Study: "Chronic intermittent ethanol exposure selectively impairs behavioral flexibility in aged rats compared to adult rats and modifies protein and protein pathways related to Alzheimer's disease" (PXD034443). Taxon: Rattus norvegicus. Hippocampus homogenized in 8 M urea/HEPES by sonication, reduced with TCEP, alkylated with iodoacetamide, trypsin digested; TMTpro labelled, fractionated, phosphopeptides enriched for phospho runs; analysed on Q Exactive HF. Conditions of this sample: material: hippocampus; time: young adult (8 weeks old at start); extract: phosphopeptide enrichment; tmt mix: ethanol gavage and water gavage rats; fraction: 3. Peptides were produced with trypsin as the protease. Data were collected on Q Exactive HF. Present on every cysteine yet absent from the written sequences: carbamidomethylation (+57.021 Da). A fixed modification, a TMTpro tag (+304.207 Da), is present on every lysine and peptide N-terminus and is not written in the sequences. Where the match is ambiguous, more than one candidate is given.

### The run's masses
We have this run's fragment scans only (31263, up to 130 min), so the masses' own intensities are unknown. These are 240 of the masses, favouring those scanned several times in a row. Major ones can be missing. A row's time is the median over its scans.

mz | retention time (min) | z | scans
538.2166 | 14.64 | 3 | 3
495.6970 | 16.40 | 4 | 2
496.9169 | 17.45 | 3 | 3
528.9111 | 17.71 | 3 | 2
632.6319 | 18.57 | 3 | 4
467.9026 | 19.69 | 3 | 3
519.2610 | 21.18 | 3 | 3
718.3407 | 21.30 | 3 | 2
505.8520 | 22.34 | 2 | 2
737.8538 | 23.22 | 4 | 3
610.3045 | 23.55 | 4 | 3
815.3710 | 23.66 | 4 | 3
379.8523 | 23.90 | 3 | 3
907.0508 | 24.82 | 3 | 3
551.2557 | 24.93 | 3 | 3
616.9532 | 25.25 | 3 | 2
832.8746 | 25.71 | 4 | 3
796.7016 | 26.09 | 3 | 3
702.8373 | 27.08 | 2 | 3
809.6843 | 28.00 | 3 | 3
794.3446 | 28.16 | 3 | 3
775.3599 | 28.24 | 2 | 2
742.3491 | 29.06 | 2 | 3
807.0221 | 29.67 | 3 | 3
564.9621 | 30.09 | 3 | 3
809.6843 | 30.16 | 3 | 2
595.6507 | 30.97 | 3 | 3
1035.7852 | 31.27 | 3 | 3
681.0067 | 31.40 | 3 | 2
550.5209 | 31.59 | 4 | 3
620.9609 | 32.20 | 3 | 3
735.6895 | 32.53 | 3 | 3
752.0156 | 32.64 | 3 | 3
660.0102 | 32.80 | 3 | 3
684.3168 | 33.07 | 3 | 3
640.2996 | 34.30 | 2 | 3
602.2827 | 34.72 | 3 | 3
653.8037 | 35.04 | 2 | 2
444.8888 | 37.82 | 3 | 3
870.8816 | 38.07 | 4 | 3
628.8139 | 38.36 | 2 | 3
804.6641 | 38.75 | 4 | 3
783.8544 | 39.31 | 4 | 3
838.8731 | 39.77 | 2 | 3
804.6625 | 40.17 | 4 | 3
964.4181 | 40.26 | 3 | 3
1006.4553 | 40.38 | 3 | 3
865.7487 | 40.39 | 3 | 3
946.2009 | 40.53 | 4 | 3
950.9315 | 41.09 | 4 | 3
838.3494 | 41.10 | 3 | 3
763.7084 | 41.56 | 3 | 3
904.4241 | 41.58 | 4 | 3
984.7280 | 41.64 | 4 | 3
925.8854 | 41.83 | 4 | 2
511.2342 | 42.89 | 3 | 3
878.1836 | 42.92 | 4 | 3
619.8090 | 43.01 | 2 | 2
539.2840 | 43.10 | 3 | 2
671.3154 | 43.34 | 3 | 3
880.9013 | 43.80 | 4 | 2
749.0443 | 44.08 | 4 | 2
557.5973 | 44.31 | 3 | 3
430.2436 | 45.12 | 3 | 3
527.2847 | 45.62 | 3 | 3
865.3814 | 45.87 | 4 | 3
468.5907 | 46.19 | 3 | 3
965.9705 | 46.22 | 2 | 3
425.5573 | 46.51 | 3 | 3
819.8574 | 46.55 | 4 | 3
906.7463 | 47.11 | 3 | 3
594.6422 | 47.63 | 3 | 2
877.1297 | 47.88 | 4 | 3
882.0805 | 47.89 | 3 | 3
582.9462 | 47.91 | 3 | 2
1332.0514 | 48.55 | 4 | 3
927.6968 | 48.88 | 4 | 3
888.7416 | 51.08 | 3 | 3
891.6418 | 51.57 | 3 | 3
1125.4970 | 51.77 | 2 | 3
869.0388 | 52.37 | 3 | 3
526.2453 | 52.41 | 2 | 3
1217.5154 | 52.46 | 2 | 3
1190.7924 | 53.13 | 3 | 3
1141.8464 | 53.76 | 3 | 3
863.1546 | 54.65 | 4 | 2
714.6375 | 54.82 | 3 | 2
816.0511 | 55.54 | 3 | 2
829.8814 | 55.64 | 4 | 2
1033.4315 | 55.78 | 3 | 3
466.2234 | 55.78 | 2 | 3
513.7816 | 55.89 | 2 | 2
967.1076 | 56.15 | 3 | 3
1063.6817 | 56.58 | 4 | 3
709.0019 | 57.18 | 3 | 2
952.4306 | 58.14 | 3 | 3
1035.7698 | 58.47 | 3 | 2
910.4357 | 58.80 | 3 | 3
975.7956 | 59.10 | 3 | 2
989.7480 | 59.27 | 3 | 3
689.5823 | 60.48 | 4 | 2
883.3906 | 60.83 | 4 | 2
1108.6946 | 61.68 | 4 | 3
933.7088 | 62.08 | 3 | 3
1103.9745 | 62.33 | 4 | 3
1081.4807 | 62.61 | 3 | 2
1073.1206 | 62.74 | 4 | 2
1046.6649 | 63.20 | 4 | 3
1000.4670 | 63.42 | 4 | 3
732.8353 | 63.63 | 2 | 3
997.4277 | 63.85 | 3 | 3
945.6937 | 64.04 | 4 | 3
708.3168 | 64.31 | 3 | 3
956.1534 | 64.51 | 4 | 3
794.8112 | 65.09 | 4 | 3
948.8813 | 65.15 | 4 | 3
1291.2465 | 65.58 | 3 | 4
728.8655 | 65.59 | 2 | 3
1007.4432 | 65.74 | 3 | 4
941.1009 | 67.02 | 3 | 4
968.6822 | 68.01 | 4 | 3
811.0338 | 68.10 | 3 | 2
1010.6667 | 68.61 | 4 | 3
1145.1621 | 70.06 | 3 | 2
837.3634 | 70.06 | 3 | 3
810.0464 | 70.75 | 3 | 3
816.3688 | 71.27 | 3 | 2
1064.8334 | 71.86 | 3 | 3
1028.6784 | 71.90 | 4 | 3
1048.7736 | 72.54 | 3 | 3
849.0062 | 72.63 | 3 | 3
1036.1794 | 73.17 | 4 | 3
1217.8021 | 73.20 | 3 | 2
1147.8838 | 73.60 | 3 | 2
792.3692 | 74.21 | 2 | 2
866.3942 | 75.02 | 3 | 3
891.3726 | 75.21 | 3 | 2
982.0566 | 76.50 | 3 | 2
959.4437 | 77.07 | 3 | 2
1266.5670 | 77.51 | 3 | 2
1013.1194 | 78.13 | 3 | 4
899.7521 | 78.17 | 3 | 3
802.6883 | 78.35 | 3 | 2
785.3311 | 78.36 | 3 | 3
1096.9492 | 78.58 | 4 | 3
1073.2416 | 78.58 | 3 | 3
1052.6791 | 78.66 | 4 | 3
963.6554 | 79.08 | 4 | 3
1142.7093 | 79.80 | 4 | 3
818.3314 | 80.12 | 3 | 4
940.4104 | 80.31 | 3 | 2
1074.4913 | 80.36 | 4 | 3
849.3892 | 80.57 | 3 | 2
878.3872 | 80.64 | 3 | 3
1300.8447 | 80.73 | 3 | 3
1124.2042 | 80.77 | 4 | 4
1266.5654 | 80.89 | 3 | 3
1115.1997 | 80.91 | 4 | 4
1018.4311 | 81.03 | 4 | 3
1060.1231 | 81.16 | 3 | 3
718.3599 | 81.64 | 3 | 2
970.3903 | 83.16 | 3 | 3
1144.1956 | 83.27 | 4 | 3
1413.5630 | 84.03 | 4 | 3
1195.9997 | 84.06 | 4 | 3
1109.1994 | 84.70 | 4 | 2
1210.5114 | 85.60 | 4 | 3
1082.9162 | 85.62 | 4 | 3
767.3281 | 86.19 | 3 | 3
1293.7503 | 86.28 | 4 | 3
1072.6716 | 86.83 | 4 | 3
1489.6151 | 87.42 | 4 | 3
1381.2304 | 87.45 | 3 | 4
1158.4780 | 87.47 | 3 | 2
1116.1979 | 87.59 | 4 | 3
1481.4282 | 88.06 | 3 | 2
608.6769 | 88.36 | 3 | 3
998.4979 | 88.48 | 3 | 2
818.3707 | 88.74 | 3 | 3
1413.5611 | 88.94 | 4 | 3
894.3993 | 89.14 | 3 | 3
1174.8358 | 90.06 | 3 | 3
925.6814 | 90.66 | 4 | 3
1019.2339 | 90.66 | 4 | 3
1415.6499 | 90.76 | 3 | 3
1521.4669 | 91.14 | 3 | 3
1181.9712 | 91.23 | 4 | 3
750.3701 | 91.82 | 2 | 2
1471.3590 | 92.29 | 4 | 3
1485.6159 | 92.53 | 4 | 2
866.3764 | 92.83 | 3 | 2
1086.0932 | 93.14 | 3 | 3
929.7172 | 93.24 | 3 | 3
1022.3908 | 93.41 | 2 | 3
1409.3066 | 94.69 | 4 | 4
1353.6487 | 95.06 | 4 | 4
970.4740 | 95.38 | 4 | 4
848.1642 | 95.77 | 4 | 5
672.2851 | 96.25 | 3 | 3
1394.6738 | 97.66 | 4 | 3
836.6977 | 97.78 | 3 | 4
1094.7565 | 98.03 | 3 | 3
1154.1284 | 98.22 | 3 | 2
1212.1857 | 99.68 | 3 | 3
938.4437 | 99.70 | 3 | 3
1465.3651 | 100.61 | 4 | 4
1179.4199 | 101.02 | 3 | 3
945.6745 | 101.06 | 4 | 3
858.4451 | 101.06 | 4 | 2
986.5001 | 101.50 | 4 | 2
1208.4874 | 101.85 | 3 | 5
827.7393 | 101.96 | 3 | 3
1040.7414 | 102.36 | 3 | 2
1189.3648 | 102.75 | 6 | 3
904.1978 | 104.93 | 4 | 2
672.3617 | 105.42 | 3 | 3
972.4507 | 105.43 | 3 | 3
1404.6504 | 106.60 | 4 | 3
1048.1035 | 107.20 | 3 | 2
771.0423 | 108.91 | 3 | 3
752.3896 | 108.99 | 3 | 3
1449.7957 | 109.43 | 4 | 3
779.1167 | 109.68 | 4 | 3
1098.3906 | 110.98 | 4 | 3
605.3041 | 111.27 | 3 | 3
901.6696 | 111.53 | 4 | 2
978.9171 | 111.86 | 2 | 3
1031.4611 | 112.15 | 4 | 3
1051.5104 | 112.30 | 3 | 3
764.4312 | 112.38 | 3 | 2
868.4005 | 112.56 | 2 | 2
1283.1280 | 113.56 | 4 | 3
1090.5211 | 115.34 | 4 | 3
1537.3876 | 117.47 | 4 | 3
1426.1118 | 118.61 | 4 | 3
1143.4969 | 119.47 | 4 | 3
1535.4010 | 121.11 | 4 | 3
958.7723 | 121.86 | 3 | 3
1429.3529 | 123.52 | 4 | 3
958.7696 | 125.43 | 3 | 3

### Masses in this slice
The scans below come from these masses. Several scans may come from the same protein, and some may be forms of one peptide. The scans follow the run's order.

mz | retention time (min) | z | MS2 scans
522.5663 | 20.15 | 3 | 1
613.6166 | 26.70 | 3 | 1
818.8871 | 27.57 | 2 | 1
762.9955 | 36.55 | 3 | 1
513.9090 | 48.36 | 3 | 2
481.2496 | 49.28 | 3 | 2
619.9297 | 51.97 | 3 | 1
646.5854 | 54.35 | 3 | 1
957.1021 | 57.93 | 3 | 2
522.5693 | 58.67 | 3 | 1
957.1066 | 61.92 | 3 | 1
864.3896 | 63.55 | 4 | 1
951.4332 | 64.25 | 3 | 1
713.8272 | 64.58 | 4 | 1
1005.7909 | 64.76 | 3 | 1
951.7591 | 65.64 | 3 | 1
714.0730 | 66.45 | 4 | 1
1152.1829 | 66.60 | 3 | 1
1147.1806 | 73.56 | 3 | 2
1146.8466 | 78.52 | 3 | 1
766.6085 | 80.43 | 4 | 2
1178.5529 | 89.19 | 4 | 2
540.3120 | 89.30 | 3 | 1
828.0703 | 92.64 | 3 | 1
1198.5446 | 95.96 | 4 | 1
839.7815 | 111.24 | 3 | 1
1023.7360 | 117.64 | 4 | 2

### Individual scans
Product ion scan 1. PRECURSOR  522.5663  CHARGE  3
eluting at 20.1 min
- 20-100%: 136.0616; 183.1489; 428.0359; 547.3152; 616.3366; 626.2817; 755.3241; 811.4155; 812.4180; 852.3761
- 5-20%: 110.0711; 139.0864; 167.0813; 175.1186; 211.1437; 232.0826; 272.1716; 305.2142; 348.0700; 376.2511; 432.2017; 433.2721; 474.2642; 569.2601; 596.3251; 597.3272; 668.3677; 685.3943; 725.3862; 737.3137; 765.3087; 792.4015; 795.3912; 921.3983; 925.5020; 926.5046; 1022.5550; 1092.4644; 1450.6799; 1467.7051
Proposed sequence: AGNS[Phospho]PEGHCPR
Estimated confidence: 99%
Protein: Selenocysteine-specific elongation factor (Eefsec, A0A8I6AN39)
Annotation: 110.0711 is imm H; 175.1186 is y1; 272.1716 is y2; 305.2142 is cleaved tag; 376.2511 is b1; 432.2017 is y3; 433.2721 is b2; 547.3152 is b3; 569.2601 is y4; 616.3366 is b4-H3PO4; 626.2817 is y5; 737.3137 is y6-H2O; 755.3241 is y6; 852.3761 is y7; 921.3983 is y8-H3PO4; 1092.4644 is y10-H3PO4

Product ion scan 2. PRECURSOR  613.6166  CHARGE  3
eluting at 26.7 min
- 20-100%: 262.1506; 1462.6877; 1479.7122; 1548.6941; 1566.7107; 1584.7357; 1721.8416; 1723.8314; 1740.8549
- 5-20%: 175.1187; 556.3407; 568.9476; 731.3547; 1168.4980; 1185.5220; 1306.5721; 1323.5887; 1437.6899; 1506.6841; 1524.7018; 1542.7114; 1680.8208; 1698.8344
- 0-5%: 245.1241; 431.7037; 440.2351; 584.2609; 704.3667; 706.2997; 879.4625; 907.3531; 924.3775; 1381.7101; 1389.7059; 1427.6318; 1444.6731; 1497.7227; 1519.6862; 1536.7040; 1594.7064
Proposed sequence: S[Phospho]FSRDREEADSR
Estimated confidence: 55%
Other possibilities: SFS[Phospho]RDREEADSR - 45%
Protein: Leiomodin-1 (Lmod1, A0A0G2K0D3)
Annotation, assuming the first: 175.1187 is y1; 245.1241 is y2-NH3; 262.1506 is y2; 431.7037 is b4(2+); 440.2351 is b5-H3PO4(2+); 706.2997 is b3; 879.4625 is b5-H3PO4; 1444.6731 is b9-H2O; 1462.6877 is b9; 1479.7122 is b10-H3PO4

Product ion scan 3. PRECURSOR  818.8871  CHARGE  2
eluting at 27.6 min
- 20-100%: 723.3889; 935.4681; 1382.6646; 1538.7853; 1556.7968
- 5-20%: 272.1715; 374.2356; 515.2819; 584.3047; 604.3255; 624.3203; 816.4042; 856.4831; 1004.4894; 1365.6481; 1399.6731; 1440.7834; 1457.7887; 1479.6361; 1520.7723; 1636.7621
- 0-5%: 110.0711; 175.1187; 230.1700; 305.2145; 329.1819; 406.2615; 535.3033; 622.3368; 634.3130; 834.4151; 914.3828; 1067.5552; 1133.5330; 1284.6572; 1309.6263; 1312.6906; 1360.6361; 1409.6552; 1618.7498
Proposed sequence: TES[Phospho]PDVSHQPR
Estimated confidence: 99%
Protein: Family with sequence similarity 114, member A2 (Fam114a2, A0ABK0LAK6)
Annotation: 110.0711 is imm H; 175.1187 is y1; 272.1715 is y2; 305.2145 is cleaved tag; 406.2615 is b1; 535.3033 is b2; 604.3255 is b3-H3PO4; 624.3203 is y5; 634.3130 is b9-H3PO4(2+); 723.3889 is y6; 816.4042 is b5-H3PO4; 914.3828 is b5; 935.4681 is y8; 1004.4894 is y9-H3PO4; 1133.5330 is y10-H3PO4; 1636.7621 is precursor

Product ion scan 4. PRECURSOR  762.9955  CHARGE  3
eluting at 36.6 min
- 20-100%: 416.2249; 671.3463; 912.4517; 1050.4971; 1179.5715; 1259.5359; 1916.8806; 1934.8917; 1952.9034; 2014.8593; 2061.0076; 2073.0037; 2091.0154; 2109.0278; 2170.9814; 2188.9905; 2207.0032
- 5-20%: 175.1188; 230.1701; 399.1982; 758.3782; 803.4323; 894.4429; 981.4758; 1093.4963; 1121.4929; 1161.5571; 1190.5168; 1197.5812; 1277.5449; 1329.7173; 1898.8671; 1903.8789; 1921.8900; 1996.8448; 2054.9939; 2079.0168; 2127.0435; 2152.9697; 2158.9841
Proposed sequence: S[Phospho]GERSGYSS[Phospho]PGSPGTPGSR
Estimated confidence: 45%
Other possibilities: SGERS[Phospho]GYSS[Phospho]PGSPGTPGSR - 30%
Protein: Microtubule-associated protein tau (Mapt, P19332), if the peptide is right
Annotation, assuming the first: 175.1188 is y1; 399.1982 is y4-NH3; 416.2249 is y4; 671.3463 is y7; 758.3782 is y8; 803.4323 is b5-H3PO4; 894.4429 is y10-H2O; 912.4517 is y10; 981.4758 is y11-H3PO4; 1093.4963 is a7; 1121.4929 is b7; 1190.5168 is b8-H2O; 1277.5449 is b9-H3PO4

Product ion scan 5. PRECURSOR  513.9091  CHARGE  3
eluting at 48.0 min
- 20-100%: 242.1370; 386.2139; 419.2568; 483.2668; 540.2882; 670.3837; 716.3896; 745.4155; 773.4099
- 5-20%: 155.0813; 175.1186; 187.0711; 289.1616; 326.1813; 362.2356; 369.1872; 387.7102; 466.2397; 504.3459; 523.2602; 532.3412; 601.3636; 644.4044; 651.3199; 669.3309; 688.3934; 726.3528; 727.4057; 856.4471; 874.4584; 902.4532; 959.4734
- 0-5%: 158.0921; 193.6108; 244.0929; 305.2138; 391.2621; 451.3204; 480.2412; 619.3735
Proposed sequence: GGLS[Phospho]DGEGPPGGR
Estimated confidence: 99%
Protein: Synaptic vesicle glycoprotein 2A (Sv2a, Q02563)
Annotation: 155.0813 is int(GP); 158.0921 is y1-NH3; 175.1186 is y1; 187.0711 is int(GE); 193.6108 is y4(2+); 242.1370 is y5(2+); 244.0929 is int(GEG); 289.1616 is y3; 305.2138 is cleaved tag; 362.2356 is b1; 369.1872 is y4-NH3; 386.2139 is y4; 391.2621 is a2; 419.2568 is b2; 466.2397 is y5-NH3; 483.2668 is y5; 504.3459 is a3; 523.2602 is y6-NH3; 532.3412 is b3; 540.2882 is y6; 601.3636 is b4-H3PO4; 651.3199 is y7-H2O; 669.3309 is y7; 716.3896 is b5-H3PO4; 726.3528 is y8; 773.4099 is b6-H3PO4; 902.4532 is b7-H3PO4; 959.4734 is b8-H3PO4

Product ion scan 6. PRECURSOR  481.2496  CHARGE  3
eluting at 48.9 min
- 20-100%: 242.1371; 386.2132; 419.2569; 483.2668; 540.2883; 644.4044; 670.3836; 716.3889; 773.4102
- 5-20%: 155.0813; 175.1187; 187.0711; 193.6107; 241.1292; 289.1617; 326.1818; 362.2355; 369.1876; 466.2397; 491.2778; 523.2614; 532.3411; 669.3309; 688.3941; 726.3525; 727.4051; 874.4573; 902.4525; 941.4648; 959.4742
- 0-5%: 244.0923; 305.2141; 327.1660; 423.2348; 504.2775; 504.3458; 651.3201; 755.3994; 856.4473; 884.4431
Against scan 5, the neutral mass is about 97.98 Da lighter. Shared peaks include that scan's y3, y4, y4(2+), y5, y5(2+), y6, y7 and y8.
Proposed sequence: GGLS[Dehydrated]DGEGPPGGR
Estimated confidence: 80%
Other possibilities: GGLSD[Dehydrated]GEGPPGGR - 10%
Protein: Synaptic vesicle glycoprotein 2A (Sv2a, Q02563)
Annotation, assuming the first: 155.0813 is int(GP); 175.1187 is y1; 187.0711 is int(GE); 193.6107 is y4(2+); 242.1371 is y5(2+); 244.0923 is int(GEG); 289.1617 is y3; 305.2141 is cleaved tag; 362.2355 is b1; 369.1876 is y4-NH3; 386.2132 is y4; 419.2569 is b2; 466.2397 is y5-NH3; 483.2668 is y5; 504.3458 is a3; 523.2614 is y6-NH3; 532.3411 is b3; 540.2883 is y6; 651.3201 is y7-H2O; 669.3309 is y7; 688.3941 is a5; 716.3889 is b5; 726.3525 is y8; 755.3994 is b6-H2O; 773.4102 is b6; 874.4573 is a7; 884.4431 is b7-H2O; 902.4525 is b7; 941.4648 is b8-H2O; 959.4742 is b8

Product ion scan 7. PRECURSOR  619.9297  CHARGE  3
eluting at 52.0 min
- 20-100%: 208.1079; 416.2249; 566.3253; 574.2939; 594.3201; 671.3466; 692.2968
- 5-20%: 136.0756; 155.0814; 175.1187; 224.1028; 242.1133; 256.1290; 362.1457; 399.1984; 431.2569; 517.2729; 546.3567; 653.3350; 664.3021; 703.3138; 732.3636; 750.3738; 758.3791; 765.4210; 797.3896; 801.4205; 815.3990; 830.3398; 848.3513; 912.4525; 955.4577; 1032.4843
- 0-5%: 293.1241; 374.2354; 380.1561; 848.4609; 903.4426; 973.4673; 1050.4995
Proposed sequence: S[Phospho]GYSS[Phospho]PGSPGTPGSR
Estimated confidence: 80%
Other possibilities: S[Phospho]GYS[Phospho]SPGSPGTPGSR - 20%
Protein: Microtubule-associated protein tau (Mapt, P19332)
Annotation, assuming the first: 136.0756 is imm Y; 155.0814 is int(PG); 175.1187 is y1; 224.1028 is int(PGS-H2O); 242.1133 is int(PGS); 256.1290 is int(PGT); 399.1984 is y4-NH3; 416.2249 is y4; 431.2569 is b2-H3PO4; 517.2729 is y5; 574.2939 is y6; 594.3201 is b3-H3PO4; 653.3350 is y7-H2O; 664.3021 is a3; 671.3466 is y7; 692.2968 is b3; 758.3791 is y8; 797.3896 is y9-H2O; 815.3990 is y9; 848.3513 is b5-H3PO4; 912.4525 is y10

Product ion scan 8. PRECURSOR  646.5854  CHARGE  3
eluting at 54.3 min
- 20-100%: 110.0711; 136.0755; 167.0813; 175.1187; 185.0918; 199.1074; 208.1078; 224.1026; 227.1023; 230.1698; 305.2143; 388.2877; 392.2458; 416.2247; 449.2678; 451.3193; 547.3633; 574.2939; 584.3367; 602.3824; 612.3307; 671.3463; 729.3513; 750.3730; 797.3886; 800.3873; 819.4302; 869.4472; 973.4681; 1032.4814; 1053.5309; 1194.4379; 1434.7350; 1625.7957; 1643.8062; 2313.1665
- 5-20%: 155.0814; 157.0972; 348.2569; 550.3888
Proposed sequence: SGYS[Phospho]S[Phospho]PGS[Phospho]PGTPGSR
Estimated confidence: 95%
Protein: Microtubule-associated protein tau (Mapt, P19332)
Annotation: 136.0755 is imm Y; 175.1187 is y1; 305.2143 is cleaved tag; 392.2458 is b1; 416.2247 is y4; 449.2678 is b2; 574.2939 is y6; 584.3367 is a3; 612.3307 is b3; 671.3463 is y7; 797.3886 is y9-H3PO4

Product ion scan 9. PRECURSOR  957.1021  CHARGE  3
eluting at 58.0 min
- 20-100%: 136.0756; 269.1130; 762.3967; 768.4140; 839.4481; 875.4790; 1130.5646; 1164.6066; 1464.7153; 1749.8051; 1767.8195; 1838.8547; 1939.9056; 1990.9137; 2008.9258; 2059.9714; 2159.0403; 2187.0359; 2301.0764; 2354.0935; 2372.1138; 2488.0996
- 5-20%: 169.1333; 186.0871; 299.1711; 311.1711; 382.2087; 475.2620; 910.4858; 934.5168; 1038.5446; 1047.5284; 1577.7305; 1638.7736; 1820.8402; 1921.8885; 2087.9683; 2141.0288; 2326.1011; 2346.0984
Proposed sequence: AEEAGIGDT[Phospho]PNM[Oxidation]EDQAAGHVTQAR as its M+1 isotope
Estimated confidence: 85%
Protein: a variant or close relative of Microtubule-associated protein tau (Mapt, P19332)
Annotation: 299.1711 is int(AGIG); 475.2620 is y4; 762.3967 is b5; 768.4140 is y7; 839.4481 is y8; 875.4790 is b6; 910.4858 is y9; 1038.5446 is y10; 1047.5284 is b8; 1130.5646 is b9-H3PO4; 2008.9258 is y19-H3PO4

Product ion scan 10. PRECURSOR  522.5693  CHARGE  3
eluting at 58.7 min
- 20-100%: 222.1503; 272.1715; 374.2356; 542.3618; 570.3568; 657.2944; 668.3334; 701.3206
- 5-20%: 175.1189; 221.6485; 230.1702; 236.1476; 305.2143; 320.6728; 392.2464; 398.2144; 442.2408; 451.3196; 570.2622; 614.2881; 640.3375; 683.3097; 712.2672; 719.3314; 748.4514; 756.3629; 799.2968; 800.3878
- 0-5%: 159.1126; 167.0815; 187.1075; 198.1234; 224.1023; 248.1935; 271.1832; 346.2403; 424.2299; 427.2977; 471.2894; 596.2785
Proposed sequence: S[Phospho]PVVSGDTS[Phospho]PR
Estimated confidence: 85%
Other possibilities: S[Phospho]PVVSGDT[Phospho]SPR - 15%
Protein: Microtubule-associated protein tau (Mapt, P19332)
Annotation, assuming the first: 175.1189 is y1; 272.1715 is y2; 305.2143 is cleaved tag; 442.2408 is y4-H3PO4; 471.2894 is b2-H3PO4; 570.3568 is b3-H3PO4; 614.2881 is y6-H3PO4; 640.3375 is a3; 668.3334 is b3; 701.3206 is y7-H3PO4; 712.2672 is y6; 799.2968 is y7; 800.3878 is y8-H3PO4

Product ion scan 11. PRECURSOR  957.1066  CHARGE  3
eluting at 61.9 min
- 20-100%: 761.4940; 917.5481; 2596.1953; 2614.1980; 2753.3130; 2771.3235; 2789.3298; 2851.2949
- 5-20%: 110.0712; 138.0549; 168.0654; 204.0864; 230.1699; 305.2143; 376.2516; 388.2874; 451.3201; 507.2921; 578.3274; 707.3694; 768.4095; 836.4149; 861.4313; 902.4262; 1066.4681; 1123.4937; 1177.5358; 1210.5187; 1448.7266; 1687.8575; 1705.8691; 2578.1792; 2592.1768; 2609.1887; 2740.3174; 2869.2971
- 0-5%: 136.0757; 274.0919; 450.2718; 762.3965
Proposed sequence: AMAEEDNGSIGEETDSS[Phospho]PGRK as its M+1 isotope
Estimated confidence: 90%
Protein: Stromal interaction molecule 1 (Stim1, P84903)
Annotation: 305.2143 is cleaved tag; 376.2516 is b1; 451.3201 is y1; 507.2921 is b2; 578.3274 is b3; 707.3694 is b4; 761.4940 is y4; 836.4149 is b5; 902.4262 is y14(2+); 917.5481 is y6-H3PO4; 1448.7266 is y11-H3PO4; 1705.8691 is y14-H3PO4

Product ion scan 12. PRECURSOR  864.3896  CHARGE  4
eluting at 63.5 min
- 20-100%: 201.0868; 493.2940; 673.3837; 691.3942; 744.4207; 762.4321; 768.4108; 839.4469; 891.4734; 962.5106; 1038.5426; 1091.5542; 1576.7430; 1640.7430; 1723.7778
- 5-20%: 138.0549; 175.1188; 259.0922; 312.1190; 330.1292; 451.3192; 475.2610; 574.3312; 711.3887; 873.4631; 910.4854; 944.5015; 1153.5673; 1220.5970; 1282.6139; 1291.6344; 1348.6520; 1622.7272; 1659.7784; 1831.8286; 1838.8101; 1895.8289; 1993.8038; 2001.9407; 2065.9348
Proposed sequence: STPTAEAEEAGIGDT[Phospho]PNM[Oxidation]EDQAAGHVTQAR
Estimated confidence: 99%
Protein: a variant or close relative of Microtubule-associated protein tau (Mapt, P19332)
Annotation: 175.1188 is y1; 201.0868 is int(AE); 259.0922 is int(EE); 312.1190 is int(EAE-H2O); 330.1292 is int(EAE); 475.2610 is y4; 493.2940 is b2; 574.3312 is y5; 673.3837 is b4-H2O; 691.3942 is b4; 711.3887 is y6; 744.4207 is b5-H2O; 762.4321 is b5; 768.4108 is y7; 839.4469 is y8; 873.4631 is b6-H2O; 891.4734 is b6; 910.4854 is y9; 944.5015 is b7-H2O; 962.5106 is b7; 1038.5426 is y10; 1091.5542 is b8; 1153.5673 is y11; 1220.5970 is b9; 1282.6139 is y12; 1291.6344 is b10; 1348.6520 is b11; 1576.7430 is y15-CH4SO; 1622.7272 is y15-H2O; 1640.7430 is y15; 1723.7778 is y16-H3PO4; 1838.8101 is y17-H3PO4; 1895.8289 is y18-H3PO4; 1993.8038 is y18; 2065.9348 is y20-H3PO4

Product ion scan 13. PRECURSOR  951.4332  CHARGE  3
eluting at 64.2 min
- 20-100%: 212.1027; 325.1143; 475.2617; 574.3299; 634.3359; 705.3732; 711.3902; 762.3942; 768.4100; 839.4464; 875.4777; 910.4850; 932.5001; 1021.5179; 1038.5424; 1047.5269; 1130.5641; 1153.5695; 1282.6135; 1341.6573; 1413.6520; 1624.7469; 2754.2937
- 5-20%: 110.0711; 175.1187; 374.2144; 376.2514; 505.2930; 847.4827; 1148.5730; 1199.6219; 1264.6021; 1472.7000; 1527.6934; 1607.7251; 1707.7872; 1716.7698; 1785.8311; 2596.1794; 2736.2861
Compared with scan 12, the neutral mass is about 602.25 Da lighter. Recurring here: that scan's y5, y6, y7, y8, y9, y10, y11 and y12.
Proposed sequence: AEEAGIGDT[Phospho]PNMEDQAAGHVTQAR
Estimated confidence: 99%
Protein: a variant or close relative of Microtubule-associated protein tau (Mapt, P19332)
Annotation: 110.0711 is imm H; 175.1187 is y1; 212.1027 is int(PN); 374.2144 is y3; 376.2514 is b1; 475.2617 is y4; 505.2930 is b2; 574.3299 is y5; 634.3359 is b3; 705.3732 is b4; 711.3902 is y6; 762.3942 is b5; 768.4100 is y7; 839.4464 is y8; 847.4827 is a6; 875.4777 is b6; 910.4850 is y9; 932.5001 is b7; 1021.5179 is y10-NH3; 1038.5424 is y10; 1047.5269 is b8; 1130.5641 is b9-H3PO4; 1153.5695 is y11; 1264.6021 is y12-H2O; 1282.6135 is y12; 1341.6573 is b11-H3PO4; 1413.6520 is y13; 1472.7000 is b12-H3PO4; 1527.6934 is y14; 1607.7251 is y15-NH3; 1624.7469 is y15; 1707.7872 is y16-H3PO4; 1716.7698 is b14-H3PO4

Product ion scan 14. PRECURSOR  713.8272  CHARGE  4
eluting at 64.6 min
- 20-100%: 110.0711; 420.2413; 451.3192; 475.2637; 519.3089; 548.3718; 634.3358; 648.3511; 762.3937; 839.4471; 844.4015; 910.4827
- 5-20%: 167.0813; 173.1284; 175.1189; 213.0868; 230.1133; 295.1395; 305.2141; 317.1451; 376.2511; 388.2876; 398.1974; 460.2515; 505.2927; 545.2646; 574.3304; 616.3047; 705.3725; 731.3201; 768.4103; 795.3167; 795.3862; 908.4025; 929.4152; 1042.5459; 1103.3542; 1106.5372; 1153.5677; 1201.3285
Same neutral mass as scan 13, at another charge and at about the same time. The peaks in common include scan 13's b5, y1, y4, y5, y7, y8, y9 and y11.
Proposed sequence: AEEAGIGDT[Phospho]PNMEDQAAGHVTQAR
Estimated confidence: 99%
Protein: a variant or close relative of Microtubule-associated protein tau (Mapt, P19332)
Annotation: 110.0711 is imm H; 175.1189 is y1; 305.2141 is cleaved tag; 376.2511 is b1; 475.2637 is y4; 505.2927 is b2; 574.3304 is y5; 634.3358 is b3; 705.3725 is b4; 762.3937 is b5; 768.4103 is y7; 839.4471 is y8; 910.4827 is y9; 1153.5677 is y11

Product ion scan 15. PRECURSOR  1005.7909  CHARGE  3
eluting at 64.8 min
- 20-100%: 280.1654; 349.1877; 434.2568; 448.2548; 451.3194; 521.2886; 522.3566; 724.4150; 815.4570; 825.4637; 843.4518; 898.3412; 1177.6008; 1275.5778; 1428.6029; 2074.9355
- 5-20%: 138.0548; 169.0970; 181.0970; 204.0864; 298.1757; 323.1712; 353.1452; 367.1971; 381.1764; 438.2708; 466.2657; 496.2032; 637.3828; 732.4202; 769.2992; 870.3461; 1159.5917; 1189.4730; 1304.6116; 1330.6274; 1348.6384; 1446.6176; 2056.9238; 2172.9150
Proposed sequence: ESPPQPPADDGSEEPGS[Phospho]ETSDAK
Estimated confidence: 90%
Protein: Microtubule-associated protein tau (Mapt, P19332)
Annotation: 169.0970 is int(PA); 323.1712 is int(PPQ); 381.1764 is int(PPAD); 434.2568 is b1; 451.3194 is y1; 496.2032 is int(PPADD); 521.2886 is b2; 522.3566 is y2; 637.3828 is y3; 724.4150 is y4; 815.4570 is a5; 825.4637 is y5; 843.4518 is b5; 1177.6008 is y9-H3PO4; 1275.5778 is y9; 2074.9355 is y18-H3PO4; 2172.9150 is y18

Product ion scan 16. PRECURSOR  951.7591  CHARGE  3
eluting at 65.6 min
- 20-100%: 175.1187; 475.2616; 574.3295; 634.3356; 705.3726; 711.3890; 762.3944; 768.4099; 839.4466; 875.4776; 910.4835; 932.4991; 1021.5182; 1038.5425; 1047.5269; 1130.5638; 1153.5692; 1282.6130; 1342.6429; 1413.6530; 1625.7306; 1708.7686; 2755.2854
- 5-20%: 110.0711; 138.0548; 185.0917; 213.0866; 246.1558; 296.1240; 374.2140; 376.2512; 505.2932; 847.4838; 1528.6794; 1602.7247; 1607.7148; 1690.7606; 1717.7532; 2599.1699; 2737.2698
Compared with scan 14, this peptide measures about 0.98 Da heavier. The peaks in common include that scan's b5, y1, y4, y5, y7, y8, y9 and y11.
Proposed sequence: AEEAGIGDT[Phospho]PN[Deamidated]MEDQAAGHVTQAR
Estimated confidence: 90%
Protein: a variant or close relative of Microtubule-associated protein tau (Mapt, P19332)
Annotation: 110.0711 is imm H; 175.1187 is y1; 185.0917 is int(PN[Deamidated]-CO); 213.0866 is int(PN[Deamidated]); 246.1558 is y2; 374.2140 is y3; 376.2512 is b1; 475.2616 is y4; 505.2932 is b2; 574.3295 is y5; 634.3356 is b3; 705.3726 is b4; 711.3890 is y6; 762.3944 is b5; 768.4099 is y7; 839.4466 is y8; 847.4838 is a6; 875.4776 is b6; 910.4835 is y9; 932.4991 is b7; 1021.5182 is y10-NH3; 1038.5425 is y10; 1047.5269 is b8; 1130.5638 is b9-H3PO4; 1153.5692 is y11; 1282.6130 is y12; 1342.6429 is b11-H3PO4; 1413.6530 is y13; 1528.6794 is y14; 1602.7247 is b13-H3PO4; 1607.7148 is y15-H2O; 1625.7306 is y15; 1708.7686 is y16-H3PO4; 1717.7532 is b14-H3PO4

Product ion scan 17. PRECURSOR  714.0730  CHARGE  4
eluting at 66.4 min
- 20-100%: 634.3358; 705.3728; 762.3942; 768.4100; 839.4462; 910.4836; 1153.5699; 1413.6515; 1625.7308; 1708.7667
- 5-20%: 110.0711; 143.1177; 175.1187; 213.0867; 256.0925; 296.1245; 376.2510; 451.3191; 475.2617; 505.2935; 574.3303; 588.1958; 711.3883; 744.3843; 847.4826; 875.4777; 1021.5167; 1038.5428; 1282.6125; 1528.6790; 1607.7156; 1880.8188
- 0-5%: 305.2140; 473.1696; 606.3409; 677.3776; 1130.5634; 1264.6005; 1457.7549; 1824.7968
The same neutral mass as scan 16, at another charge. The peaks in common include scan 16's y8, y9, y10, y11, y12, y13, y14 and y15.
Proposed sequence: AEEAGIGDT[Phospho]PN[Deamidated]MEDQAAGHVTQAR
Estimated confidence: 90%
Protein: a variant or close relative of Microtubule-associated protein tau (Mapt, P19332)
Annotation: 110.0711 is imm H; 175.1187 is y1; 213.0867 is int(PN[Deamidated]); 305.2140 is cleaved tag; 376.2510 is b1; 473.1696 is int(PN[Deamidated]ME); 475.2617 is y4; 505.2935 is b2; 574.3303 is y5; 588.1958 is int(PN[Deamidated]MED); 606.3409 is a3; 634.3358 is b3; 677.3776 is a4; 705.3728 is b4; 711.3883 is y6; 744.3843 is b5-H2O; 762.3942 is b5; 768.4100 is y7; 839.4462 is y8; 847.4826 is a6; 875.4777 is b6; 910.4836 is y9; 1021.5167 is y10-NH3; 1038.5428 is y10; 1130.5634 is b9-H3PO4; 1153.5699 is y11; 1264.6005 is y12-H2O; 1282.6125 is y12; 1413.6515 is y13; 1528.6790 is y14; 1607.7156 is y15-H2O; 1625.7308 is y15; 1708.7667 is y16-H3PO4; 1880.8188 is y18-H3PO4

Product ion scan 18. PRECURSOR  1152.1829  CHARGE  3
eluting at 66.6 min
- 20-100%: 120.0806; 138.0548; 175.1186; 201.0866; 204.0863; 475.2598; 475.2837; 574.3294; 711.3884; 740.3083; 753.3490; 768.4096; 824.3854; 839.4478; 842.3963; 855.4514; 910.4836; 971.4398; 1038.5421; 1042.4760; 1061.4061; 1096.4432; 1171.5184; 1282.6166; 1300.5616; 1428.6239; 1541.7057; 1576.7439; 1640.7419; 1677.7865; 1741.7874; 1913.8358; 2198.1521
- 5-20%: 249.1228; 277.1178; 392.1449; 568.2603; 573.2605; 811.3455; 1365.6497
Same neutral mass as scan 12, at another charge, but 3 min later. A modification may sit on another residue here, which would move the fragments between the two sites. The peaks in common include scan 12's y5, y6, y7, y8, y9, y10, y12 and y15.
Proposed sequence: ST[Phospho]PTAEAEEAGIGDTPNM[Oxidation]EDQAAGHVTQAR
Estimated confidence: 80%
Other possibilities: S[Phospho]TPTAEAEEAGIGDTPNM[Oxidation]EDQAAGHVTQAR - 20%
Protein: a variant or close relative of Microtubule-associated protein tau (Mapt, P19332)
Annotation, assuming the first: 175.1186 is y1; 201.0866 is int(AE); 475.2598 is y4; 475.2837 is b2-H3PO4; 573.2605 is b2; 574.3294 is y5; 711.3884 is y6; 753.3490 is b4-H2O; 768.4096 is y7; 824.3854 is b5-H2O; 839.4478 is y8; 842.3963 is b5; 910.4836 is y9; 971.4398 is b6; 1038.5421 is y10; 1042.4760 is b7; 1171.5184 is b8; 1282.6166 is y12; 1300.5616 is b9; 1365.6497 is y13-CH4SO; 1428.6239 is b11; 1541.7057 is b12; 1576.7439 is y15-CH4SO; 1640.7419 is y15; 1677.7865 is y16-CH4SO; 1741.7874 is y16; 1913.8358 is y18

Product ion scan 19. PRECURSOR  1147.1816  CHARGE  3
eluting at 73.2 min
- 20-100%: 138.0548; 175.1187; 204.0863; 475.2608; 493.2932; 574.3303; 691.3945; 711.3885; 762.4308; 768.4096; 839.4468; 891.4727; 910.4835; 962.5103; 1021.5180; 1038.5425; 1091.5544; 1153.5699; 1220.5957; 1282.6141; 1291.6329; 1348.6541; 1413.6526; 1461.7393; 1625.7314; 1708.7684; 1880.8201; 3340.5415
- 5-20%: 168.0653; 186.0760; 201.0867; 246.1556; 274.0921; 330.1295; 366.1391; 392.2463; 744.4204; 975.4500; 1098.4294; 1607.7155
Compared with scan 17, the neutral mass is about 586.26 Da heavier. The peaks in common include that scan's y7, y8, y9, y10, y11, y12, y13 and y15. Moved by the same mass: scan 17's b1 to 962.5103 (b7 here), b2 to 1091.5544 (b8 here), b3 to 1220.5957 (b9 here), b4 to 1291.6329 (b10 here), b5 to 1348.6541 (b11 here).
Proposed sequence: STPTAEAEEAGIGDT[Phospho]PN[Deamidated]MEDQAAGHVTQAR
Estimated confidence: 90%
Protein: a variant or close relative of Microtubule-associated protein tau (Mapt, P19332)
Annotation: 175.1187 is y1; 201.0867 is int(AE); 246.1556 is y2; 330.1295 is int(EAE); 392.2463 is b1; 475.2608 is y4; 493.2932 is b2; 574.3303 is y5; 691.3945 is b4; 711.3885 is y6; 744.4204 is b5-H2O; 762.4308 is b5; 768.4096 is y7; 839.4468 is y8; 891.4727 is b6; 910.4835 is y9; 962.5103 is b7; 1021.5180 is y10-NH3; 1038.5425 is y10; 1091.5544 is b8; 1153.5699 is y11; 1220.5957 is b9; 1282.6141 is y12; 1291.6329 is b10; 1348.6541 is b11; 1413.6526 is y13; 1461.7393 is b12; 1607.7155 is y15-H2O; 1625.7314 is y15; 1708.7684 is y16-H3PO4; 1880.8201 is y18-H3PO4

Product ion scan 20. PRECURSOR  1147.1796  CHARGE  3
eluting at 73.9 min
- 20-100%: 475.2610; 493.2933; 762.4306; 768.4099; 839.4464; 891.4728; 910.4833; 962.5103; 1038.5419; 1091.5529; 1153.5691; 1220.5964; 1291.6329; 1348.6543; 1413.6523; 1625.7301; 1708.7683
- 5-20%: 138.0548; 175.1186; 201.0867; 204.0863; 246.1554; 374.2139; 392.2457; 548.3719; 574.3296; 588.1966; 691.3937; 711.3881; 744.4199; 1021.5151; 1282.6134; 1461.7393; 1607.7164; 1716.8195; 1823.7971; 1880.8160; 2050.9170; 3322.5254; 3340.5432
Same precursor as scan 19. Shared peaks include that scan's y7, y8, y9, y10, y11, y12, y13 and y15.
Proposed sequence: STPTAEAEEAGIGDT[Phospho]PN[Deamidated]MEDQAAGHVTQAR
Estimated confidence: 90%
Protein: a variant or close relative of Microtubule-associated protein tau (Mapt, P19332)
Annotation: 175.1186 is y1; 201.0867 is int(AE); 246.1554 is y2; 374.2139 is y3; 392.2457 is b1; 475.2610 is y4; 493.2933 is b2; 574.3296 is y5; 588.1966 is int(PN[Deamidated]MED); 691.3937 is b4; 711.3881 is y6; 744.4199 is b5-H2O; 762.4306 is b5; 768.4099 is y7; 839.4464 is y8; 891.4728 is b6; 910.4833 is y9; 962.5103 is b7; 1021.5151 is y10-NH3; 1038.5419 is y10; 1091.5529 is b8; 1153.5691 is y11; 1220.5964 is b9; 1282.6134 is y12; 1291.6329 is b10; 1348.6543 is b11; 1413.6523 is y13; 1461.7393 is b12; 1607.7164 is y15-H2O; 1625.7301 is y15; 1708.7683 is y16-H3PO4; 1716.8195 is b15-H3PO4; 1823.7971 is y17-H3PO4; 1880.8160 is y18-H3PO4; 2050.9170 is y20-H3PO4

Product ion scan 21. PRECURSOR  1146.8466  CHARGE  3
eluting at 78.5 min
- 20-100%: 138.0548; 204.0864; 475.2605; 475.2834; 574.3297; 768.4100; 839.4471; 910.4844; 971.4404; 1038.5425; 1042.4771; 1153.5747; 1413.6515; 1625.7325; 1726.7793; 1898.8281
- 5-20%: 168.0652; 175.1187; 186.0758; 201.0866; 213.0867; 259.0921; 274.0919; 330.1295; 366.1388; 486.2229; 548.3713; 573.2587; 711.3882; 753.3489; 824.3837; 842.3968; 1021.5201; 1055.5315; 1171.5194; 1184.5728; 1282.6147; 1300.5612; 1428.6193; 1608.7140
Compared with scan 20, the neutral mass is about 1.00 Da lighter. Recurring here: that scan's y6, y7, y8, y9, y10, y11, y12 and y13.
Proposed sequence: ST[Phospho]PTAEAEEAGIGDTPNMEDQAAGHVTQAR
Estimated confidence: 75%
Other possibilities: S[Phospho]TPTAEAEEAGIGDTPNMEDQAAGHVTQAR - 15%
Protein: a variant or close relative of Microtubule-associated protein tau (Mapt, P19332)
Annotation, assuming the first: 175.1187 is y1; 201.0866 is int(AE); 259.0921 is int(EE); 330.1295 is int(EAE); 475.2605 is y4; 475.2834 is b2-H3PO4; 573.2587 is b2; 574.3297 is y5; 711.3882 is y6; 753.3489 is b4-H2O; 768.4100 is y7; 824.3837 is b5-H2O; 839.4471 is y8; 842.3968 is b5; 910.4844 is y9; 971.4404 is b6; 1021.5201 is y10-NH3; 1038.5425 is y10; 1042.4771 is b7; 1153.5747 is y11; 1171.5194 is b8; 1282.6147 is y12; 1300.5612 is b9; 1413.6515 is y13; 1428.6193 is b11

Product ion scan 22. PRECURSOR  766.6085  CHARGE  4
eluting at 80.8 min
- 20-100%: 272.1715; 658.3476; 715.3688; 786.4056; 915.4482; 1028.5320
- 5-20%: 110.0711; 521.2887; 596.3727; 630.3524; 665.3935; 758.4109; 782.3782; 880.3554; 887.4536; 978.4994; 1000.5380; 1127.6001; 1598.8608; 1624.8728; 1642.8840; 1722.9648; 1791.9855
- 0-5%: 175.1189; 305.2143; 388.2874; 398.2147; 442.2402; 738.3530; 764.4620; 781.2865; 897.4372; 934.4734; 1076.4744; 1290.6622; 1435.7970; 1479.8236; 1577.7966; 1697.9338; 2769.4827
Proposed sequence: TDHGAEIVYKS[Phospho]PVVS[Phospho]GDTS[Phospho]PR
Estimated confidence: 90%
Other possibilities: TDHGAEIVYKS[Phospho]PVVS[Phospho]GDT[Phospho]SPR - 10%
Protein: Microtubule-associated protein tau (Mapt, P19332)
Annotation, assuming the first: 110.0711 is imm H; 175.1189 is y1; 272.1715 is y2; 305.2143 is cleaved tag; 442.2402 is y4-H3PO4; 521.2887 is b2; 596.3727 is int(YK); 630.3524 is a3; 658.3476 is b3; 715.3688 is b4; 758.4109 is a5; 781.2865 is y7-H3PO4; 786.4056 is b5; 880.3554 is y8-H3PO4; 887.4536 is a6; 897.4372 is b6-H2O; 915.4482 is b6; 1000.5380 is a7; 1028.5320 is b7; 1076.4744 is y10-H3PO4; 1127.6001 is b8; 1290.6622 is b9; 1722.9648 is b10; 1791.9855 is b11-H3PO4

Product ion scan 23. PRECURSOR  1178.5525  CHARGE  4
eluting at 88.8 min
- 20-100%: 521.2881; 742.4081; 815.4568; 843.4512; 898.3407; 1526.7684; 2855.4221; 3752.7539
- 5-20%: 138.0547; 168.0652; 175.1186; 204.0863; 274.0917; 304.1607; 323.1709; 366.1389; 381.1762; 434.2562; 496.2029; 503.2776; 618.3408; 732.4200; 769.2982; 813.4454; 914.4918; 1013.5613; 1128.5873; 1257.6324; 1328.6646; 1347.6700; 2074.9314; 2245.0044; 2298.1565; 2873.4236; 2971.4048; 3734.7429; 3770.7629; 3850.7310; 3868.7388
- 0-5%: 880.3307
Proposed sequence: ESPPQPPADDGSEEPGSETSDAKST[Phospho]PTAEDVTAPLVEER
Estimated confidence: 35%
Other possibilities: ESPPQPPADDGSEEPGSETSDAKS[Phospho]TPTAEDVTAPLVEER - 20%; ESPPQPPADDGSEEPGS[Phospho]ETSDAKSTPTAEDVTAPLVEER - 10%; ESPPQPPADDGSEEPGSETS[Phospho]DAKSTPTAEDVTAPLVEER - 10%
Protein: Microtubule-associated protein tau (Mapt, P19332), if the peptide is right
Annotation, assuming the first: 175.1186 is y1; 304.1607 is y2; 323.1709 is int(PPQ); 381.1762 is int(PPAD); 434.2562 is b1; 496.2029 is int(PPADD); 503.2776 is b2-H2O; 521.2881 is b2; 618.3408 is b3; 742.4081 is y6; 813.4454 is y7; 815.4568 is a5; 843.4512 is b5; 914.4918 is y8; 1013.5613 is y9; 1128.5873 is y10; 1257.6324 is y11; 1328.6646 is y12; 1526.7684 is y14; 2298.1565 is y18; 2873.4236 is y25-H3PO4; 2971.4048 is y25; 3770.7629 is y34-H3PO4; 3850.7310 is y34-H2O; 3868.7388 is y34

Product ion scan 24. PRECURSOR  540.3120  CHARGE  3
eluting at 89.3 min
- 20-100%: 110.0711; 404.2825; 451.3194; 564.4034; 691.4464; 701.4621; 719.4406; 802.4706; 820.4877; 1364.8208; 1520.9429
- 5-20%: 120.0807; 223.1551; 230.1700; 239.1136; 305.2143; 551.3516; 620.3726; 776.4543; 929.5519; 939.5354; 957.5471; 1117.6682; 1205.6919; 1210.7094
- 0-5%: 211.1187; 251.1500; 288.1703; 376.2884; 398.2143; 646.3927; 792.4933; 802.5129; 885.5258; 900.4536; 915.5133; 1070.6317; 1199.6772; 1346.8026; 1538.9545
Proposed sequence: VFS[Phospho]VTHIK
Estimated confidence: 99%
Protein: Synaptic vesicle glycoprotein 2A (Sv2a, Q02563)
Annotation: 110.0711 is imm H; 120.0807 is imm F; 211.1187 is int(TH-CO); 223.1551 is int(HI-CO); 239.1136 is int(TH); 251.1500 is int(HI); 305.2143 is cleaved tag; 376.2884 is a1; 404.2825 is b1; 451.3194 is y1; 551.3516 is b2; 564.4034 is y2; 620.3726 is b3-H3PO4; 701.4621 is y3; 719.4406 is b4-H3PO4; 802.5129 is y4; 820.4877 is b5-H3PO4; 900.4536 is b5-H2O; 957.5471 is b6-H3PO4; 1070.6317 is b7-H3PO4; 1117.6682 is y7-H3PO4

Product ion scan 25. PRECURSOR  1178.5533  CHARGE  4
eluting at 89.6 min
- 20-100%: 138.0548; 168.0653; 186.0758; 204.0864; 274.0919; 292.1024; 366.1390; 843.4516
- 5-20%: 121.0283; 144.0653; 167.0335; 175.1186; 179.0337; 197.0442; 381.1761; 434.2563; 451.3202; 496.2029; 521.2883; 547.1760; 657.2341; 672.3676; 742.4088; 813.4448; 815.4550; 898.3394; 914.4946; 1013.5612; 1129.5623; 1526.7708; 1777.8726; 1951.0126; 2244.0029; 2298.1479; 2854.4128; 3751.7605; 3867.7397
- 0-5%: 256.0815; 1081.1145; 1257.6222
Proposed sequence: ESPPQPPADDGSEEPGSETSDAKST[Phospho]PTAEDVTAPLVEER
Estimated confidence: 35%
Other possibilities: ESPPQPPADDGSEEPGSETSDAKS[Phospho]TPTAEDVTAPLVEER - 20%; ESPPQPPADDGSEEPGS[Phospho]ETSDAKSTPTAEDVTAPLVEER - 10%; ESPPQPPADDGSEEPGSETS[Phospho]DAKSTPTAEDVTAPLVEER - 10%
Protein: Microtubule-associated protein tau (Mapt, P19332), if the peptide is right
Annotation, assuming the first: 175.1186 is y1; 381.1761 is int(PPAD); 434.2563 is b1; 496.2029 is int(PPADD); 521.2883 is b2; 742.4088 is y6; 813.4448 is y7; 815.4550 is a5; 843.4516 is b5; 914.4946 is y8; 1013.5612 is y9; 1257.6222 is y11; 1526.7708 is y14; 2298.1479 is y18

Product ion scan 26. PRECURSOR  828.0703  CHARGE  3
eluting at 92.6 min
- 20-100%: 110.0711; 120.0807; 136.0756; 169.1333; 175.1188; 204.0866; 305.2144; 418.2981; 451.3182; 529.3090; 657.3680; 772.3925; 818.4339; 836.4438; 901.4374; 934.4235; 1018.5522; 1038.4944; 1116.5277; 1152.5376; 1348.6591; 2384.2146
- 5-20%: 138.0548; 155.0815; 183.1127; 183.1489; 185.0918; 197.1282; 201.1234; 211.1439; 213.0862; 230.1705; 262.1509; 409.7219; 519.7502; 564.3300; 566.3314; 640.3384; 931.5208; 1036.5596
Proposed sequence: LSS[Phospho]FDLSPVNHEDQPAVSR
Estimated confidence: 55%
Other possibilities: LS[Phospho]SFDLSPVNHEDQPAVSR - 40%
Protein: Meiosis regulator and mRNA stability factor 1 (Marf1, Q8VIG2)
Annotation, assuming the first: 110.0711 is imm H; 120.0807 is imm F; 169.1333 is int(PV-CO); 175.1188 is y1; 183.1127 is int(LS-H2O); 185.0918 is int(SP); 197.1282 is int(PV); 201.1234 is int(LS); 262.1509 is y2; 305.2144 is cleaved tag; 418.2981 is b1; 519.7502 is y9(2+); 529.3090 is y5; 640.3384 is y6-NH3; 657.3680 is y6; 772.3925 is y7; 836.4438 is b5-H3PO4; 901.4374 is y8; 934.4235 is b5; 1036.5596 is b7-H3PO4; 1038.4944 is y9; 1116.5277 is b7-H2O; 1152.5376 is y10; 1348.6591 is y12

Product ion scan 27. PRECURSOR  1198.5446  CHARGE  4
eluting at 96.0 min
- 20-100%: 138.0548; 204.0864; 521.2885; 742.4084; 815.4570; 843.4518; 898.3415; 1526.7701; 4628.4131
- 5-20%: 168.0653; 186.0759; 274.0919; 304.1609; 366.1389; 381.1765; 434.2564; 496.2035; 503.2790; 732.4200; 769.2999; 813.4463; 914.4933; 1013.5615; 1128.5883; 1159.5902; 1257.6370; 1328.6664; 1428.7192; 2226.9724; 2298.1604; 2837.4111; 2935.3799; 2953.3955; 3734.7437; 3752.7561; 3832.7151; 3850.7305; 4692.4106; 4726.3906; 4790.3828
Proposed sequence: ESPPQPPADDGSEEPGS[Phospho]ETSDAKST[Phospho]PTAEDVTAPLVEER
Estimated confidence: 15%
Other possibilities: ESPPQPPADDGSEEPGSETS[Phospho]DAKST[Phospho]PTAEDVTAPLVEER - 15%; ESPPQPPADDGSEEPGS[Phospho]ETSDAKS[Phospho]TPTAEDVTAPLVEER - 10%; ESPPQPPADDGSEEPGSETSDAKS[Phospho]T[Phospho]PTAEDVTAPLVEER - 10%
Protein: Microtubule-associated protein tau (Mapt, P19332), if the peptide is right
Annotation, assuming the first: 304.1609 is y2; 381.1765 is int(PPAD); 434.2564 is b1; 496.2035 is int(PPADD); 503.2790 is b2-H2O; 521.2885 is b2; 742.4084 is y6; 813.4463 is y7; 815.4570 is a5; 843.4518 is b5; 914.4933 is y8; 1013.5615 is y9; 1128.5883 is y10; 1257.6370 is y11; 1328.6664 is y12; 1526.7701 is y14; 2298.1604 is y18; 2953.3955 is y25-H3PO4; 3850.7305 is y34-H3PO4

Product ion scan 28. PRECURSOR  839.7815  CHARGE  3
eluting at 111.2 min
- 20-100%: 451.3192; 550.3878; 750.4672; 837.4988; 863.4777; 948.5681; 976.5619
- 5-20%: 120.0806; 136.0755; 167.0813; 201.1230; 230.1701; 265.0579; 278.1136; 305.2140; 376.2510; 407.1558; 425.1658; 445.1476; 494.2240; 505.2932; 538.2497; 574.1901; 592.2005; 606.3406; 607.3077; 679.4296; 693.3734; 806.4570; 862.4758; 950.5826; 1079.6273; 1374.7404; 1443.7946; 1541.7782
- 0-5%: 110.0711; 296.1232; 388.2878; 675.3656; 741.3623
Proposed sequence: AETSLGIPS[Phospho]PTEISAEVK
Estimated confidence: 95%
Other possibilities: AETSLGIPSPT[Phospho]EISAEVK - 5%
Protein: Family with sequence similarity 114, member A2 (Fam114a2, A0ABK0LAK6)
Annotation, assuming the first: 201.1230 is int(SL); 265.0579 is int(PS[Phospho]); 305.2140 is cleaved tag; 376.2510 is b1; 451.3192 is y1; 505.2932 is b2; 550.3878 is y2; 592.2005 is int(PS[Phospho]PTE); 606.3406 is b3; 675.3656 is b4-H2O; 679.4296 is y3; 693.3734 is b4; 750.4672 is y4; 806.4570 is b5; 837.4988 is y5; 863.4777 is b6; 948.5681 is a7; 950.5826 is y6; 976.5619 is b7; 1079.6273 is y7; 1443.7946 is y11-H3PO4; 1541.7782 is y11

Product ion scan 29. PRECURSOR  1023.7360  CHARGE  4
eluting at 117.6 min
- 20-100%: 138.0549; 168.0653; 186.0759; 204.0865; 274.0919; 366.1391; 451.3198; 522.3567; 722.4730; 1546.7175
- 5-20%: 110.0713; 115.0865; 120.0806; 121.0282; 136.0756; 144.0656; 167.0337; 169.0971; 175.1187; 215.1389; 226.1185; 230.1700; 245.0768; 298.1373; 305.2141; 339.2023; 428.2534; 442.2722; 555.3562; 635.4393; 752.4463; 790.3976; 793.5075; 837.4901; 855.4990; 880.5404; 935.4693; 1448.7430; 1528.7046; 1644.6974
Proposed sequence: HLSNVSS[Phospho]TGS[Phospho]IDMVDS[Phospho]PQLATLADEVSASLAK
Estimated confidence: 10%
Other possibilities: HLSNVS[Phospho]S[Phospho]TGSIDMVDS[Phospho]PQLATLADEVSASLAK - 10%; HLSNVS[Phospho]STGS[Phospho]IDMVDS[Phospho]PQLATLADEVSASLAK - 10%; HLSNVS[Phospho]S[Phospho]TGS[Phospho]IDMVDSPQLATLADEVSASLAK - 10%
Protein: Microtubule-associated protein tau (Mapt, P19332), if the peptide is right
Annotation, assuming the first: 110.0713 is imm H; 305.2141 is cleaved tag; 339.2023 is int(PQL); 428.2534 is b5(2+); 442.2722 is b1; 451.3198 is y1; 522.3567 is y2; 555.3562 is b2; 635.4393 is y3; 722.4730 is y4; 793.5075 is y5; 837.4901 is b5-H2O; 855.4990 is b5; 880.5404 is y6; 1644.6974 is b12-H2O

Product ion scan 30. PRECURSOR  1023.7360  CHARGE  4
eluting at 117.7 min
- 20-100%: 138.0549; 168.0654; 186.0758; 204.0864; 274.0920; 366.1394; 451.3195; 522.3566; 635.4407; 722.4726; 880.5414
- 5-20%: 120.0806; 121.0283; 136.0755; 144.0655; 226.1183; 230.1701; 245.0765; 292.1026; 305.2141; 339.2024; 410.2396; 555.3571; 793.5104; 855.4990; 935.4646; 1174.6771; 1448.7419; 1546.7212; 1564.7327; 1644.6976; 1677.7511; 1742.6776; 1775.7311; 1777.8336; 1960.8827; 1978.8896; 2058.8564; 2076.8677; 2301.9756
Proposed sequence: HLSNVS[Phospho]S[Phospho]TGS[Phospho]IDMVDSPQLATLADEVSASLAK
Estimated confidence: 10%
Other possibilities: HLS[Phospho]NVSS[Phospho]TGS[Phospho]IDMVDSPQLATLADEVSASLAK - 5%; HLSNVSS[Phospho]TGS[Phospho]IDMVDS[Phospho]PQLATLADEVSASLAK - 5%; HLS[Phospho]NVS[Phospho]STGS[Phospho]IDMVDSPQLATLADEVSASLAK - 5%
Protein: Microtubule-associated protein tau (Mapt, P19332), if the peptide is right
Annotation, assuming the first: 226.1183 is int(PQ); 245.0765 is int(DE); 305.2141 is cleaved tag; 339.2024 is int(PQL); 410.2396 is int(PQLA); 451.3195 is y1; 522.3566 is y2; 555.3571 is b2; 635.4407 is y3; 722.4726 is y4; 793.5104 is y5; 855.4990 is b5; 880.5414 is y6; 1644.6976 is b12-H3PO4; 1742.6776 is b12; 1775.7311 is b13-H3PO4; 2076.8677 is b16-H3PO4; 2301.9756 is b18-H3PO4

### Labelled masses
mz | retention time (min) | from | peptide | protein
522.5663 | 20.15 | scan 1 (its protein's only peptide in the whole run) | AGNS[Phospho]PEGHCPR | Eefsec (rests on one peptide)
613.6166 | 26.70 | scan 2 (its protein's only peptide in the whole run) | S[Phospho]FSRDREEADSR (site uncertain) | Lmod1 (rests on one peptide)
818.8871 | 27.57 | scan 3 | TES[Phospho]PDVSHQPR | Fam114a2
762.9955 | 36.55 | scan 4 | S[Phospho]GERSGYSS[Phospho]PGSPGTPGSR (only a guess) | Mapt, if the peptide is right
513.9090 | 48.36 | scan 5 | GGLS[Phospho]DGEGPPGGR | Sv2a
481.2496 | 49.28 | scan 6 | GGLS[Dehydrated]DGEGPPGGR (site uncertain) | Sv2a
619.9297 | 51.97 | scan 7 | S[Phospho]GYSS[Phospho]PGSPGTPGSR (site uncertain) | Mapt
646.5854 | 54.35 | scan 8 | SGYS[Phospho]S[Phospho]PGS[Phospho]PGTPGSR | Mapt
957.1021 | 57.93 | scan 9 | AEEAGIGDT[Phospho]PNM[Oxidation]EDQAAGHVTQAR as its M+1 isotope | a variant or close relative of Mapt
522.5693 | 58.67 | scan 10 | S[Phospho]PVVSGDTS[Phospho]PR (site uncertain) | Mapt
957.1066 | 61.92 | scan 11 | AMAEEDNGSIGEETDSS[Phospho]PGRK as its M+1 isotope | Stim1
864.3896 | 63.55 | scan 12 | STPTAEAEEAGIGDT[Phospho]PNM[Oxidation]EDQAAGHVTQAR | a variant or close relative of Mapt
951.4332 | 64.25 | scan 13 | AEEAGIGDT[Phospho]PNMEDQAAGHVTQAR | a variant or close relative of Mapt
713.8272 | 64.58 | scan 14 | AEEAGIGDT[Phospho]PNMEDQAAGHVTQAR | a variant or close relative of Mapt
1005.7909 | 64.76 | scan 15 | ESPPQPPADDGSEEPGS[Phospho]ETSDAK | Mapt
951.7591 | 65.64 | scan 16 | AEEAGIGDT[Phospho]PN[Deamidated]MEDQAAGHVTQAR | a variant or close relative of Mapt
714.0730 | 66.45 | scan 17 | AEEAGIGDT[Phospho]PN[Deamidated]MEDQAAGHVTQAR | a variant or close relative of Mapt
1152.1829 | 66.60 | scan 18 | ST[Phospho]PTAEAEEAGIGDTPNM[Oxidation]EDQAAGHVTQAR (site uncertain) | a variant or close relative of Mapt
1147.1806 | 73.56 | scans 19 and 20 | STPTAEAEEAGIGDT[Phospho]PN[Deamidated]MEDQAAGHVTQAR | a variant or close relative of Mapt
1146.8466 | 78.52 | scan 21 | ST[Phospho]PTAEAEEAGIGDTPNMEDQAAGHVTQAR (site uncertain) | a variant or close relative of Mapt
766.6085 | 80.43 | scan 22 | TDHGAEIVYKS[Phospho]PVVS[Phospho]GDTS[Phospho]PR (site uncertain) | Mapt
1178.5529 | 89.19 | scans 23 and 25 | ESPPQPPADDGSEEPGSETSDAKST[Phospho]PTAEDVTAPLVEER (only a guess) | Mapt, if the peptide is right
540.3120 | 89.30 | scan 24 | VFS[Phospho]VTHIK | Sv2a
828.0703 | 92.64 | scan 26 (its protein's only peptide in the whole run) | LSS[Phospho]FDLSPVNHEDQPAVSR (site uncertain) | Marf1 (rests on one peptide)
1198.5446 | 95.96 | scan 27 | ESPPQPPADDGSEEPGS[Phospho]ETSDAKST[Phospho]PTAEDVTAPLVEER (only a guess) | Mapt, if the peptide is right
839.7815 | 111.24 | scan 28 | AETSLGIPS[Phospho]PTEISAEVK (site uncertain) | Fam114a2
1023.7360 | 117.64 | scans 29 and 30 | HLSNVSS[Phospho]TGS[Phospho]IDMVDS[Phospho]PQLATLADEVSASLAK (only a guess) | Mapt, if the peptide is right

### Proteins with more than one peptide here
- Scans 3 and 28: 2 peptides of Family with sequence similarity 114, member A2 (Fam114a2, A0ABK0LAK6). These scans cover residues 113-130 and 487-497 of its 499 residues.
- Scans 5, 6 and 24: 2 peptides of Synaptic vesicle glycoprotein 2A (Sv2a, Q02563). These scans cover residues 124-136 and 391-398 of its 742 residues.
- Scans 7, 8, 9, 10, 12, 13, 14, 15, 16, 17, 18, 19, 20, 21 and 22: 6 peptides of Microtubule-associated protein tau (Mapt, P19332) or of its close relatives. Scans 4, 23, 25, 27, 29 and 30 may belong here too.